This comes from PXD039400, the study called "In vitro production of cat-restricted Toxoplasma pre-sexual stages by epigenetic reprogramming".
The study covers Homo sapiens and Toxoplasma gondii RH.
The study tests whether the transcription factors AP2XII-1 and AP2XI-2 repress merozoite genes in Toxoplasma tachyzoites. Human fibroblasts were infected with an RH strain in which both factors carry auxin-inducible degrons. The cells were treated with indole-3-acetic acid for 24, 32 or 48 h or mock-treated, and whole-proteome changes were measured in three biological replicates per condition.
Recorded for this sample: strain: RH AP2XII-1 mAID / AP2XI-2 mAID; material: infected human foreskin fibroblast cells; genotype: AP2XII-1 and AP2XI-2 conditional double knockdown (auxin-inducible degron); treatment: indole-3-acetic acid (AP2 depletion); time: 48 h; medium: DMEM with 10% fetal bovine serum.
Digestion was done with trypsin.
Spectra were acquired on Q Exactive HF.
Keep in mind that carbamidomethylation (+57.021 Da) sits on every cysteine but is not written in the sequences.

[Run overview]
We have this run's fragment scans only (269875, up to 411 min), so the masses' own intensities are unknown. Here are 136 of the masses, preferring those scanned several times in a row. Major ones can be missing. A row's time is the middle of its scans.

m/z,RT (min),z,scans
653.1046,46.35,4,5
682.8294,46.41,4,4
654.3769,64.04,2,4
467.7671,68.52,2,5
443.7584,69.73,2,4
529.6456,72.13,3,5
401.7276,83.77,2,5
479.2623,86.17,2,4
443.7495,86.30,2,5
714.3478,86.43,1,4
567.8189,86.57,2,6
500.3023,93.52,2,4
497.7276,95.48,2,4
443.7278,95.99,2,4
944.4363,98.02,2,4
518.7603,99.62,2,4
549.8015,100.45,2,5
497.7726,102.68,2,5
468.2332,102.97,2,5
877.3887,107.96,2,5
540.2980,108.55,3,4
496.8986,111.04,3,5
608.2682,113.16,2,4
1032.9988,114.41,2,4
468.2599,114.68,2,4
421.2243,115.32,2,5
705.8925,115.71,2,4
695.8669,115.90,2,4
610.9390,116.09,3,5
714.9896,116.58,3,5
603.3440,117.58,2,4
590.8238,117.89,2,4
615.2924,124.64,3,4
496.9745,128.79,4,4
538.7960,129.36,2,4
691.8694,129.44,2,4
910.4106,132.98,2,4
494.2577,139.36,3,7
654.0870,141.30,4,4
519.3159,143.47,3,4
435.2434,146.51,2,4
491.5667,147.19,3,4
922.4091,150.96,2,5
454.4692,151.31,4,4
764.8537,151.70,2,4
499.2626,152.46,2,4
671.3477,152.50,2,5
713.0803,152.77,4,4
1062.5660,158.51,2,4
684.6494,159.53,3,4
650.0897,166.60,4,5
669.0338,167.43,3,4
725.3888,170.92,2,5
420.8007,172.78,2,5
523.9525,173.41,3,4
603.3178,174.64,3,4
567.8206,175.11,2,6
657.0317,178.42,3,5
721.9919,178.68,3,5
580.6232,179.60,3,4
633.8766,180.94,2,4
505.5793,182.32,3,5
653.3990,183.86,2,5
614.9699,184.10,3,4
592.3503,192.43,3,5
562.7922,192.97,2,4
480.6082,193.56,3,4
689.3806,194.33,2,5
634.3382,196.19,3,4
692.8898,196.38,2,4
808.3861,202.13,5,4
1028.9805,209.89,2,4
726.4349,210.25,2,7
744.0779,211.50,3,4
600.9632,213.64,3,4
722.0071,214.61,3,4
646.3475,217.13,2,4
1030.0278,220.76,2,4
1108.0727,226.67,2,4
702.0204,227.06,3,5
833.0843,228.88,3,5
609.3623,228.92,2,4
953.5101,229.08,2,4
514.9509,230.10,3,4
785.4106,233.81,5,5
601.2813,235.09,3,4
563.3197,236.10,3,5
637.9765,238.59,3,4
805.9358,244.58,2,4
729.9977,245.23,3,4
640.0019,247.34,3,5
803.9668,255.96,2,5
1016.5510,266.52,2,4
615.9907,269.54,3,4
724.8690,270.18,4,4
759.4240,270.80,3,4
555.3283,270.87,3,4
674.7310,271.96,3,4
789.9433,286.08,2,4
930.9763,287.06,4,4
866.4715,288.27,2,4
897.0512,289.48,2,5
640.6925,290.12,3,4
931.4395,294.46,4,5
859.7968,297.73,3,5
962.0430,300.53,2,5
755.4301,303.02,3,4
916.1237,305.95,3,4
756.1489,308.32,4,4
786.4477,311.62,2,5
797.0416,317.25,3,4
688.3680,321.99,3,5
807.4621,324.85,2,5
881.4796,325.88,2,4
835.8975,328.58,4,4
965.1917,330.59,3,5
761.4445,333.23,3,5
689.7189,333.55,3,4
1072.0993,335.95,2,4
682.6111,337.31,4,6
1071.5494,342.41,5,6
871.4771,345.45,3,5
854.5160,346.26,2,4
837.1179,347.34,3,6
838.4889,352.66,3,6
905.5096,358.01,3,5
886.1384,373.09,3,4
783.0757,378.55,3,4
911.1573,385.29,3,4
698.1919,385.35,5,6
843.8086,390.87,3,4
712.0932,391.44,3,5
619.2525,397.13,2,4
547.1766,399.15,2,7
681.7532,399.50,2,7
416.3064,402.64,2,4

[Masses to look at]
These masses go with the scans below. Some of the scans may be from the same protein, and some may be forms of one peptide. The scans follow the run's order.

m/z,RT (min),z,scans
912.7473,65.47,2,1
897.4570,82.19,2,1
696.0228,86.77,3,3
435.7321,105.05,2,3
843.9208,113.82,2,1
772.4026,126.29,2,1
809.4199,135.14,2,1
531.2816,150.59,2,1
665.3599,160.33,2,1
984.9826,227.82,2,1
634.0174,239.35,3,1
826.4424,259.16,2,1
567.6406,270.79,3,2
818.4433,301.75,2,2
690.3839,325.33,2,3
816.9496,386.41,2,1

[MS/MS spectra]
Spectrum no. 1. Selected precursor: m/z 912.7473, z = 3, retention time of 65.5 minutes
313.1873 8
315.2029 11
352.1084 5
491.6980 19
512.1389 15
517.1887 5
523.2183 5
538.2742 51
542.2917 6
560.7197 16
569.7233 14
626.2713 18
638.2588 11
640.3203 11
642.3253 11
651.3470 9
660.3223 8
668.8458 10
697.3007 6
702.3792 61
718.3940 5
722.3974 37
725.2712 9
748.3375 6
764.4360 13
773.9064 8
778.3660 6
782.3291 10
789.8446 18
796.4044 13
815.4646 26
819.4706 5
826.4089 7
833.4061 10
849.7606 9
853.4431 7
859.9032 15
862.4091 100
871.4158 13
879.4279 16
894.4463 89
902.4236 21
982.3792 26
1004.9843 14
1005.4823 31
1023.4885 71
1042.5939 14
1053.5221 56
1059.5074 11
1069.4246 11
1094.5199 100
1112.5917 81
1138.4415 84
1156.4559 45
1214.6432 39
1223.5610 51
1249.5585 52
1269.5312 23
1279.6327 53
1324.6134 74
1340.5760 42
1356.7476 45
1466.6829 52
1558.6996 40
ID: HGAGEADSGEASSLAATEAEGDALPHER isolated at M+1
Assignment confidence: 99%
Peak labels: 538.2742: y4, 651.3470: y5, 722.3974: y6, 894.4463: y8, 1023.4885: y9, 1094.5199: y10, 1223.5610: y11, 1324.6134: y12, 1466.6829: y14, 523.2183: b6, 638.2588: b7, 725.2712: b8, 982.3792: b11, 491.6980: b11²⁺, 1069.4246: b12, 1156.4559: b13, 1269.5312: b14, 1340.5760: b15, 1005.4823: y9-H2O, 1138.4415: b13-H2O, 569.7233: b13-H2O²⁺, 626.2713: b14-H2O²⁺, 697.3007: b16-H2O²⁺

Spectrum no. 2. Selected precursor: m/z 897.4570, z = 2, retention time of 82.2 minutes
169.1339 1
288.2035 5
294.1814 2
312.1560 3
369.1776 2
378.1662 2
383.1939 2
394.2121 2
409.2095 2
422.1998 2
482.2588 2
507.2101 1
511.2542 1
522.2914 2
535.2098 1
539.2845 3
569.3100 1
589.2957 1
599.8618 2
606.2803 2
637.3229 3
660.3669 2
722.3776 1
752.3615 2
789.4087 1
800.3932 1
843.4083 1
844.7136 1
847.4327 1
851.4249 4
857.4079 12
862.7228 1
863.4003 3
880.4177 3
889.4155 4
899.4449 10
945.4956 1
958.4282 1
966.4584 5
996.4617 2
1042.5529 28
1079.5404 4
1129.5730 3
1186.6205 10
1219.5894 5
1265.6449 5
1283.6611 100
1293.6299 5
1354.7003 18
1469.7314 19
ID: AGPVDAPGSPGVETVGDLR
Assignment confidence: 99%
Peak labels: 288.2035: y2, 660.3669: y6, 789.4087: y7, 945.4956: y9, 1042.5529: y10, 1129.5730: y11, 1186.6205: y12, 1283.6611: y13, 1354.7003: y14, 1469.7314: y15, 511.2542: b6, 752.3615: b9, 1265.6449: y13-H2O, 422.1998: b5-H2O, 312.1560: internal PVD, 369.1776: internal GPVD, 383.1939: internal PVDA

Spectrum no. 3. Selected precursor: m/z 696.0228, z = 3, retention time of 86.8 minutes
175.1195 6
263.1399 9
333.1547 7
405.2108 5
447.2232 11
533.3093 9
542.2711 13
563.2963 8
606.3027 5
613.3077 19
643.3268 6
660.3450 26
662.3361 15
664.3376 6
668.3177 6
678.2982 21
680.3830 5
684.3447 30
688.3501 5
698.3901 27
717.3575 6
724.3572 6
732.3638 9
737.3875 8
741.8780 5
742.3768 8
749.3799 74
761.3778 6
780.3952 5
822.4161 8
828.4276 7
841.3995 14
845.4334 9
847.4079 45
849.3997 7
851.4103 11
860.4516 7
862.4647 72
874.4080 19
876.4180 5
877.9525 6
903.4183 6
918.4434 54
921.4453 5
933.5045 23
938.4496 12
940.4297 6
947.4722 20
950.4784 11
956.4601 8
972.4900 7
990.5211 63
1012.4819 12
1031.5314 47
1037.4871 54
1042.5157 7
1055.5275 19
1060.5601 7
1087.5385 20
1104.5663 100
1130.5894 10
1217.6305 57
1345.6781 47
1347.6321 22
ID: NAFVATHQSVLAYAAHTER
Assignment confidence: 99%
Peak labels: 175.1195: y1, 405.2108: y3, 542.2711: y4, 613.3077: y5, 684.3447: y6, 847.4079: y7, 918.4434: y8, 1031.5314: y9, 1130.5894: y10, 1217.6305: y11, 1345.6781: y12, 741.8780: y13²⁺, 333.1547: b3, 956.4601: b9, 1055.5275: b10, 737.3875: b14²⁺, 664.3376: y12-H2O²⁺, 851.4103: b8-H2O, 938.4496: b9-H2O, 947.4722: b18-H2O²⁺, 742.3768: y13²⁺ 13C
Looks chimeric with: DAVNGAISEISGTR (2+), giving 533.3093: y5, 749.3799: y7, 862.4647: y8, 933.5045: y9, 990.5211: y10, 1104.5663: y11

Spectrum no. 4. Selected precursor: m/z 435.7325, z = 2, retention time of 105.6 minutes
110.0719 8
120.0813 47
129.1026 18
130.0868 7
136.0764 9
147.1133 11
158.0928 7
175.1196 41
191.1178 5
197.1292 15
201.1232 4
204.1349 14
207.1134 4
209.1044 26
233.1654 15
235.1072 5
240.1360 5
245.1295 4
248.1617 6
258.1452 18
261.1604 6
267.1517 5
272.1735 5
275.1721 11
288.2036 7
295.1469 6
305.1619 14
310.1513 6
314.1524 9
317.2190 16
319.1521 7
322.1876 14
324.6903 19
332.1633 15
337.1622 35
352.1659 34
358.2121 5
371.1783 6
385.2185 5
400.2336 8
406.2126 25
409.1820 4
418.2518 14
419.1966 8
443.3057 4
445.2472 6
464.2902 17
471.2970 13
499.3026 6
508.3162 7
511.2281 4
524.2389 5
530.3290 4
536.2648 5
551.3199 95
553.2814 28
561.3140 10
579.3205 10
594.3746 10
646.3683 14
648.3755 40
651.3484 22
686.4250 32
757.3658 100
ID: IGFFMQK
Assignment confidence: 99%
Peak labels: 147.1133: y1, 275.1721: y2, 406.2126: y3, 553.2814: y4, 757.3658: y6, 129.1026: y1-H2O, 130.0868: y1-NH3, 258.1452: y2-NH3, 352.1659: internal GFF, 120.0813: Imm-F

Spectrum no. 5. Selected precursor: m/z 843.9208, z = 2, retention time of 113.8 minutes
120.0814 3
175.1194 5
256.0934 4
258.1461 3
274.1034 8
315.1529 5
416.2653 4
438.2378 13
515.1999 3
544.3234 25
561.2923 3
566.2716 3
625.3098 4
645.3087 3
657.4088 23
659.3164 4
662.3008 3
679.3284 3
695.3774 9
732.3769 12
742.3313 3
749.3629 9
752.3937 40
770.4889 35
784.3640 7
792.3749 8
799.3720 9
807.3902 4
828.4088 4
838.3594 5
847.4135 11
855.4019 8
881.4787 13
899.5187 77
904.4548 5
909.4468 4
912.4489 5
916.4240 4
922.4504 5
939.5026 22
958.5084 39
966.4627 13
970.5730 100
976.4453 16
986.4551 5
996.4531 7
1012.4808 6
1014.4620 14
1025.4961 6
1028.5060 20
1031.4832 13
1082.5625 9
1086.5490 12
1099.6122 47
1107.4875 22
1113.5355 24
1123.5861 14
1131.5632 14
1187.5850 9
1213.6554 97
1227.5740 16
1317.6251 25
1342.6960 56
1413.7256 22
ID: GSEAENEAELIQQIR
Assignment confidence: 99%
Peak labels: 175.1194: y1, 416.2653: y3, 544.3234: y4, 657.4088: y5, 770.4889: y6, 899.5187: y7, 970.5730: y8, 1099.6122: y9, 1213.6554: y10, 1342.6960: y11, 1413.7256: y12, 274.1034: b3, 256.0934: b3-H2O

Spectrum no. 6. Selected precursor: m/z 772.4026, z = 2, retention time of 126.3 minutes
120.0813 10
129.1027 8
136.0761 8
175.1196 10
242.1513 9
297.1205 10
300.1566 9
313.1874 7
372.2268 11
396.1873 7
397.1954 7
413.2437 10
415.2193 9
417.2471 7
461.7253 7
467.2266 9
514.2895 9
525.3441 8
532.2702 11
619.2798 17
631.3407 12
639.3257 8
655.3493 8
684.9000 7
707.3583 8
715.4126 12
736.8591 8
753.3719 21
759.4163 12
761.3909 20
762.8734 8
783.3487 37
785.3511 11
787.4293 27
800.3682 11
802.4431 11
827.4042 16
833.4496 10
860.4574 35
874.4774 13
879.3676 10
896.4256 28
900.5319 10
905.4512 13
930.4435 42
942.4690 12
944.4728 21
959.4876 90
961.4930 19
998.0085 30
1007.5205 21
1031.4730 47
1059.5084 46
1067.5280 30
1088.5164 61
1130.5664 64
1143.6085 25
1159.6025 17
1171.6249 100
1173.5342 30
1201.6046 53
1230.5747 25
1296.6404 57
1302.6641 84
ID: LQTLEGEEQDLLR
Assignment confidence: 90%
Peak labels: 175.1196: y1, 959.4876: y8, 1088.5164: y9, 1201.6046: y10, 1302.6641: y11, 242.1513: b2, 942.4690: y8-NH3, 707.3583: y12-NH3²⁺, 753.3719: b7-H2O, 300.1566: internal LEG

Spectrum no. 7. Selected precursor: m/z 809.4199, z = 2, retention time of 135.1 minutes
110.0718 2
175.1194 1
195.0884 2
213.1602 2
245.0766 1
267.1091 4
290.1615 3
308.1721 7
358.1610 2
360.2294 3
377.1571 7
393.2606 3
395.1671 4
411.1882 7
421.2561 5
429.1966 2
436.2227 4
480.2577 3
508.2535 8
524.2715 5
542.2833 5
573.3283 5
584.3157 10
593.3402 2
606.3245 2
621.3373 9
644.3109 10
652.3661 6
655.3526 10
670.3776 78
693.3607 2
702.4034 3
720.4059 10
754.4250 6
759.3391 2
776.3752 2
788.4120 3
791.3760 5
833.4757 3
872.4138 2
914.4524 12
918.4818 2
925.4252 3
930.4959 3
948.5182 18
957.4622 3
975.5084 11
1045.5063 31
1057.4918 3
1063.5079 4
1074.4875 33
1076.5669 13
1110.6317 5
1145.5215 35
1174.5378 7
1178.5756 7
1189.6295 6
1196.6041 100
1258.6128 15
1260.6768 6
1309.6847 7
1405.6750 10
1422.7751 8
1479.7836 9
ID: LVFLACCVAPTNPR
Assignment confidence: 99%
Peak labels: 175.1194: y1, 584.3157: y5, 655.3526: y6, 754.4250: y7, 914.4524: y8, 1074.4875: y9, 1145.5215: y10, 1258.6128: y11, 1405.6750: y12, 213.1602: b2, 360.2294: b3
Looks chimeric with: HEQILVLDPPTDLK (2+), giving 267.1091: b2, 395.1671: b3, 508.2535: b4, 573.3283: y5, 621.3373: b5, 670.3776: y6, 720.4059: b6, 948.5182: b8

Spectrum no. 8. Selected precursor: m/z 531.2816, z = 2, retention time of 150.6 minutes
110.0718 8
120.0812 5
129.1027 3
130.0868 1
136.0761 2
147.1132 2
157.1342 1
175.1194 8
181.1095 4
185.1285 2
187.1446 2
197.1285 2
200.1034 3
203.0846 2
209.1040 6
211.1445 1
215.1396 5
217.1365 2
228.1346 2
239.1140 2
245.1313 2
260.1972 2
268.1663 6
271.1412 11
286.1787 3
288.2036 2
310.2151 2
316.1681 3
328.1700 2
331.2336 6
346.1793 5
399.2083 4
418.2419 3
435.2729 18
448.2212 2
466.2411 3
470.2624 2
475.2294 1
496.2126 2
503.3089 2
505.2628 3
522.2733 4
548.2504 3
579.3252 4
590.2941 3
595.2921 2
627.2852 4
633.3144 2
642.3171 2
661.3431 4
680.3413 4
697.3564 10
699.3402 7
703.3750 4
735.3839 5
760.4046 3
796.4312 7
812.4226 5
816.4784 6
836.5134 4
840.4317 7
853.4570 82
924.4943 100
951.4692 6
ID: HAGVFDFLR
Assignment confidence: 99%
Peak labels: 175.1194: y1, 288.2036: y2, 435.2729: y3, 697.3564: y5, 796.4312: y6, 853.4570: y7, 924.4943: y8, 209.1040: b2, 627.2852: b6, 418.2419: y3-NH3, 680.3413: y5-NH3, 181.1095: a2, 522.2733: p-H2O²⁺, 228.1346: internal AGV, 110.0718: Imm-H, 120.0812: Imm-F

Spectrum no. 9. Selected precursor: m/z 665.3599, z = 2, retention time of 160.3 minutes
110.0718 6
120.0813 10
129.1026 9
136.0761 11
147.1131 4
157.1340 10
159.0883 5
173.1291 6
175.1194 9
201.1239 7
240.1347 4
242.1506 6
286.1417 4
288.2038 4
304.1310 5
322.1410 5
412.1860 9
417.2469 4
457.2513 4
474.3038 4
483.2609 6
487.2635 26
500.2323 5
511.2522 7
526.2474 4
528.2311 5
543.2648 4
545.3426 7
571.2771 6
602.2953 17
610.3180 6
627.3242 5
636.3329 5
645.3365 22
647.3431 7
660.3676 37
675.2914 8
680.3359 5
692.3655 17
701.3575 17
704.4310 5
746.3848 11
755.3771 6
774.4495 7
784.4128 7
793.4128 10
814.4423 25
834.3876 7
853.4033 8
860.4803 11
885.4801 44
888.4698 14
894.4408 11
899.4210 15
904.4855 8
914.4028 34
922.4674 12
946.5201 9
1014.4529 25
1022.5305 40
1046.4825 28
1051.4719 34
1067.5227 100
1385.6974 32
ID: QEELREKELR
Assignment confidence: 60%
Peak labels: 175.1194: y1, 288.2038: y2, 417.2469: y3, 545.3426: y4, 500.2323: b4

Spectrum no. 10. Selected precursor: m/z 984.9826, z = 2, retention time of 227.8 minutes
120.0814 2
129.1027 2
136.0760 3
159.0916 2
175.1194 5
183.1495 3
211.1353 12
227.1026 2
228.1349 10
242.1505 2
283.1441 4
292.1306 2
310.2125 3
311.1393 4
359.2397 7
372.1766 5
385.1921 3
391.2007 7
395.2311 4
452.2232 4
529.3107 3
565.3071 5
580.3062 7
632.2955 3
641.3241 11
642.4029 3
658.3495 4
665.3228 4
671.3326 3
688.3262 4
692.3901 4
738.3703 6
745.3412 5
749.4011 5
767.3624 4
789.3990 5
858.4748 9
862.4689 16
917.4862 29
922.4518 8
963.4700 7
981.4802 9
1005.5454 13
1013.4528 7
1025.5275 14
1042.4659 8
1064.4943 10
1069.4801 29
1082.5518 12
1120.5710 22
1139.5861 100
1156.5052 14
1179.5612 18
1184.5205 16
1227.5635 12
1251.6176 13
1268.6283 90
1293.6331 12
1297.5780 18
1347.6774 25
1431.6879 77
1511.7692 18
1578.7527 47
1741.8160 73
ID: VQYFYEGGYLQFDALR
Assignment confidence: 99%
Peak labels: 175.1194: y1, 359.2397: y3, 749.4011: y6, 862.4689: y7, 1025.5275: y8, 1082.5518: y9, 1139.5861: y10, 1268.6283: y11, 1431.6879: y12, 1578.7527: y13, 1741.8160: y14, 228.1349: b2, 391.2007: b3, 1251.6176: y11-NH3, 242.1505: internal LQ, 283.1441: internal YF-CO, 292.1306: internal QY, 311.1393: internal YF, 120.0814: Imm-F, 136.0760: Imm-Y

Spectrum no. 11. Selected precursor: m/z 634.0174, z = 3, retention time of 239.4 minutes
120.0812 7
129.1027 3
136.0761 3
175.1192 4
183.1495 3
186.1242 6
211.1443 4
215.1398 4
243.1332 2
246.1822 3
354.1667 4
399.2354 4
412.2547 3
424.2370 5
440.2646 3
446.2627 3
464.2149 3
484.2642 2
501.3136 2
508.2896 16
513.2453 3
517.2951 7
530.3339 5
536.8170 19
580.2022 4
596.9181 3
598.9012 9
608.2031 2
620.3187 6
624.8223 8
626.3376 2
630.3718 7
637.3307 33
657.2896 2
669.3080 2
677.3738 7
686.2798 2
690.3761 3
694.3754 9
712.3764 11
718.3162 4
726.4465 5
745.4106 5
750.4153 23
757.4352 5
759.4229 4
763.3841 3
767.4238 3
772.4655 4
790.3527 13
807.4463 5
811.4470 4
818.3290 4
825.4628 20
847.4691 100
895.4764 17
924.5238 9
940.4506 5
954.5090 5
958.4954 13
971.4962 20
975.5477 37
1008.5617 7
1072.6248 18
ID: AKHFLDLVEPLEFVSR
Assignment confidence: 99%
Peak labels: 175.1192: y1, 508.2896: y4, 637.3307: y5, 750.4153: y6, 847.4691: y7, 424.2370: y7²⁺, 484.2642: b4, 712.3764: b6, 825.4628: b7, 924.5238: b8, 958.4954: y8-H2O, 807.4463: b7-H2O, 183.1495: internal PL-CO, 211.1443: internal PL, 215.1398: internal LE-CO, 243.1332: internal LE, 513.2453: internal HFLD, 120.0812: Imm-F

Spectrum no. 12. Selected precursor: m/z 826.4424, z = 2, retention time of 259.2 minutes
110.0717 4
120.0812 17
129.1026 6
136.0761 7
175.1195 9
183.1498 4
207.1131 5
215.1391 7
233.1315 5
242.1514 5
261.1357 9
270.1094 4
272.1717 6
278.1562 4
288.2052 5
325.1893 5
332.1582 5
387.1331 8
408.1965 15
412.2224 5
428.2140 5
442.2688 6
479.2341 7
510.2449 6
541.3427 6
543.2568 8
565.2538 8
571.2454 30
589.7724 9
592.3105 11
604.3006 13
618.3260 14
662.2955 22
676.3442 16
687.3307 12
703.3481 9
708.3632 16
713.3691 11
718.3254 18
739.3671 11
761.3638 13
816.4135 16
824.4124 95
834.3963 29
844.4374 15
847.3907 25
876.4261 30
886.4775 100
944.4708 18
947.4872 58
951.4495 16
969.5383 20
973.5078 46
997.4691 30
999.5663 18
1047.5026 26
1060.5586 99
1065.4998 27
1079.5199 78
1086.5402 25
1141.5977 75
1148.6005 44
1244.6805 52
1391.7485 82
ID: M(+15.99)LFALLLTDESLNR
Assignment confidence: 99%
Peak labels: 175.1195: y1, 618.3260: y5, 834.3963: y7, 947.4872: y8, 1060.5586: y9, 1244.6805: y11, 1391.7485: y12, 408.1965: b3, 479.2341: b4, 592.3105: b5, 233.1315: a2, 120.0812: Imm-F

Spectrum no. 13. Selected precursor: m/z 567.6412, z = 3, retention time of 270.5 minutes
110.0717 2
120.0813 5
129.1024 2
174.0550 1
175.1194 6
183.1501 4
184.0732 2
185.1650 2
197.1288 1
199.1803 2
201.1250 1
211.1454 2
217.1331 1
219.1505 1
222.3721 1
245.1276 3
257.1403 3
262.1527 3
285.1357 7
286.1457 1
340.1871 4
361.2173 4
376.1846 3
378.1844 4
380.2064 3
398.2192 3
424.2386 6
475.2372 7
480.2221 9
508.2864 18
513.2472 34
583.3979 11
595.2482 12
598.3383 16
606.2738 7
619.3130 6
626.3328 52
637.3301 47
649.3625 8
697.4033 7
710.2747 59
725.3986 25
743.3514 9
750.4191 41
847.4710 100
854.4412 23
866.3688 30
Relative to scan 11, the neutral mass is about 199.13 Da lighter. Recurring here: that scan's y1, y4, y5, y6, y7 and y7²⁺. Shifted by that mass: scan 11's b4 to 285.1357 (b2 here), b6 to 513.2472 (b4 here), b7 to 626.3328 (b5 here), b8 to 725.3986 (b6 here).
ID: HFLDLVEPLEFVSR
Assignment confidence: 99%
Peak labels: 175.1194: y1, 262.1527: y2, 361.2173: y3, 508.2864: y4, 637.3301: y5, 750.4191: y6, 847.4710: y7, 424.2386: y7²⁺, 285.1357: b2, 398.2192: b3, 513.2472: b4, 626.3328: b5, 725.3986: b6, 854.4412: b7, 245.1276: y2-NH3, 619.3130: y5-H2O, 380.2064: b3-H2O, 257.1403: a2, 598.3383: a5, 697.4033: a6, 183.1501: internal PL-CO, 211.1454: internal PL, 340.1871: internal EPL, 376.1846: internal FLD, 110.0717: Imm-H, 120.0813: Imm-F

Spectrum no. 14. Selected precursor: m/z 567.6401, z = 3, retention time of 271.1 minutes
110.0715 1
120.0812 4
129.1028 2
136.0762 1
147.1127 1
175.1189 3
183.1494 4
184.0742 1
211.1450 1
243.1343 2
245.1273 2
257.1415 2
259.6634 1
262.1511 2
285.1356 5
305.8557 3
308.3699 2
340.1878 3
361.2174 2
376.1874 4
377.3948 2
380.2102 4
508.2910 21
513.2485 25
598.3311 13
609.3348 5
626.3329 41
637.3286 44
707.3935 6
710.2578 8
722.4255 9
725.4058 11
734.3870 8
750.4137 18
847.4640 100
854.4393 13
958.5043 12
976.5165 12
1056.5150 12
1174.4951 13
The same precursor as scan 13. Shared peaks include that scan's b7, y1, y2, y3, y4, y5, y6 and y7.
ID: HFLDLVEPLEFVSR
Assignment confidence: 99%
Peak labels: 175.1189: y1, 262.1511: y2, 361.2174: y3, 508.2910: y4, 637.3286: y5, 750.4137: y6, 847.4640: y7, 976.5165: y8, 285.1356: b2, 513.2485: b4, 626.3329: b5, 725.4058: b6, 854.4393: b7, 245.1273: y2-NH3, 958.5043: y8-H2O, 380.2102: b3-H2O, 707.3935: b6-H2O, 257.1415: a2, 598.3311: a5, 183.1494: internal PL-CO, 211.1450: internal PL, 243.1343: internal LE, 340.1878: internal EPL, 376.1874: internal FLD, 110.0715: Imm-H, 120.0812: Imm-F

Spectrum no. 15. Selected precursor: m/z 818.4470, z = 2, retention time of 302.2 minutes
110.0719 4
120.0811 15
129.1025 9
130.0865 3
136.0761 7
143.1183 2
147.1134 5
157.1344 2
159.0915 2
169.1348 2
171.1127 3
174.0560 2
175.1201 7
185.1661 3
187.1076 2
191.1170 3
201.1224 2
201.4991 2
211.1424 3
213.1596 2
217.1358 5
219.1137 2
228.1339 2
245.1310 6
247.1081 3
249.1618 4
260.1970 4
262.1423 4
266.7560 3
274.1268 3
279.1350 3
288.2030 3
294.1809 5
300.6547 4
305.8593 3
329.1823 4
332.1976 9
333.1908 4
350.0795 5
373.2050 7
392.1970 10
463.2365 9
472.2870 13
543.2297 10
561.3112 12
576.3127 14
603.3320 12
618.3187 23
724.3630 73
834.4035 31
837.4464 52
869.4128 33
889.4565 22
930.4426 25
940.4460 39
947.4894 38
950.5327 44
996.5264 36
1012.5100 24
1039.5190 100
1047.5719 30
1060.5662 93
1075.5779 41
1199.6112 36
Compared with scan 12, the neutral mass is about 15.99 Da lighter. Shared peaks include scan 12's y1, y5, y7, y8 and y9. Shifted by that mass: that scan's b3 to 392.1970, b4 to 463.2365, b5 to 576.3127.
ID: MLFALLLTDESLNR
Assignment confidence: 99%
Peak labels: 175.1201: y1, 618.3187: y5, 834.4035: y7, 947.4894: y8, 1060.5662: y9, 245.1310: b2, 392.1970: b3, 463.2365: b4, 576.3127: b5, 930.4426: y8-NH3, 217.1358: a2, 332.1976: internal LFA, 120.0811: Imm-F

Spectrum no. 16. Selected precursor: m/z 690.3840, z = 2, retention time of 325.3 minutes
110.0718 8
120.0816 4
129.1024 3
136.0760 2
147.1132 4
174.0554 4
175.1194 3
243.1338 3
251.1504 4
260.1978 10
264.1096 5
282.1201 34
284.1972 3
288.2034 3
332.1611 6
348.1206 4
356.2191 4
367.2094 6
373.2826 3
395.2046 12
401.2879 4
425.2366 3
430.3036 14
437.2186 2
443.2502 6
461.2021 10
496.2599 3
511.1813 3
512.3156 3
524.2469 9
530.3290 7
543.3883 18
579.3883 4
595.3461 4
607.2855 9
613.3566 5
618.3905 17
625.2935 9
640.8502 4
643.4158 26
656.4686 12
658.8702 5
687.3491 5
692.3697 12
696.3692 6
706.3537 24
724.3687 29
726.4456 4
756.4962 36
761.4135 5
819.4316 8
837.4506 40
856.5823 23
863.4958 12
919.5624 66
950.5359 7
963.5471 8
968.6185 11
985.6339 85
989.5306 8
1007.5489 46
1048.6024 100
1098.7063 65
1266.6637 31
ID: LW(+31.99)EYLLELLR
Assignment confidence: 90%
Peak labels: 175.1194: y1, 288.2034: y2, 401.2879: y3, 530.3290: y4, 643.4158: y5, 756.4962: y6, 919.5624: y7, 1048.6024: y8, 1266.6637: y9, 332.1611: b2, 461.2021: b3, 512.3156: y4-H2O, 356.2191: internal LLE, 511.1813: internal W(+31.99)EY, 136.0760: Imm-Y

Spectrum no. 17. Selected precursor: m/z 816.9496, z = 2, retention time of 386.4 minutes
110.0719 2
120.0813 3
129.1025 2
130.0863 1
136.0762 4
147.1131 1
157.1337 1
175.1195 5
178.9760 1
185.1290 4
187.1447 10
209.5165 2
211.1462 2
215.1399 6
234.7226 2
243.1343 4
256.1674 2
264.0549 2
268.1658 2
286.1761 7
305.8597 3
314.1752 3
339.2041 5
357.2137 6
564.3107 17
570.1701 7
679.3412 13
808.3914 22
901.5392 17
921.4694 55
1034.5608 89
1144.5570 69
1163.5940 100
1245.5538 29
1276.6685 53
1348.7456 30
ID: TLAALELIEDFIER
Assignment confidence: 99%
Peak labels: 175.1195: y1, 564.3107: y4, 679.3412: y5, 808.3914: y6, 921.4694: y7, 1034.5608: y8, 1163.5940: y9, 1276.6685: y10, 215.1399: b2, 286.1761: b3, 357.2137: b4, 268.1658: b3-H2O, 339.2041: b4-H2O, 187.1447: a2, 157.1337: internal LA-CO, 185.1290: internal LA, 243.1343: internal LE, 256.1674: internal LAA, 120.0813: Imm-F

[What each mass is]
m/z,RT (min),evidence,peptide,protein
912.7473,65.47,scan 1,HGAGEADSGEASSLAATEAEGDALPHER isolated at M+1,Uncharacterized protein (B9Q5K3)
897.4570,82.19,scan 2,AGPVDAPGSPGVETVGDLR,"Protein phosphatase 2C, putative (B9QPL6)"
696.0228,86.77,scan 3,NAFVATHQSVLAYAAHTER,"Protein phosphatase 2C, putative (B9QPL6)"
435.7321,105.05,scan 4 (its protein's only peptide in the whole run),IGFFMQK,Putative transmembrane protein (B6KBB2) (rests on one peptide)
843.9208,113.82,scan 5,GSEAENEAELIQQIR,"Protein phosphatase 2C, putative (B9QPL6)"
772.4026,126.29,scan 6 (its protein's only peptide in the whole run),LQTLEGEEQDLLR,Structural maintenance of chromosomes protein 5 (B9Q0I8) (rests on one peptide)
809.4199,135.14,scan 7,LVFLACCVAPTNPR,MCM6
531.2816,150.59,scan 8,HAGVFDFLR,Uncharacterized protein (B9Q5K3)
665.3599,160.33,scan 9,QEELREKELR (uncertain),-
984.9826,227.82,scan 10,VQYFYEGGYLQFDALR,Uncharacterized protein (B9Q5K3)
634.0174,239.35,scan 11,AKHFLDLVEPLEFVSR,Uncharacterized protein (B9Q5K3)
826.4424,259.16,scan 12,M(+15.99)LFALLLTDESLNR,"Protein phosphatase 2C, putative (B9QPL6)"
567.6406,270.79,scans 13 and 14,HFLDLVEPLEFVSR,Uncharacterized protein (B9Q5K3)
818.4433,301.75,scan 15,MLFALLLTDESLNR,"Protein phosphatase 2C, putative (B9QPL6)"
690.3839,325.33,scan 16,LW(+31.99)EYLLELLR,SPTBN1
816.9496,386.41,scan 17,TLAALELIEDFIER,Uncharacterized protein (B9Q5K3)

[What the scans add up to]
- Scans 1, 8, 10, 11, 13, 14 and 17: 6 peptides of Uncharacterized protein (BN1205_016680, B9Q5K3, Toxoplasma gondii). These scans cover residues 55-68, 106-121, 129-144, 151-159 and 223-250 of its 350 residues.
- Scans 2, 3, 5, 12 and 15: 4 peptides of Protein phosphatase 2C, putative (BN1205_088560, B9QPL6, Toxoplasma gondii). These scans cover residues 91-109, 245-259, 446-459 and 467-485 of its 673 residues.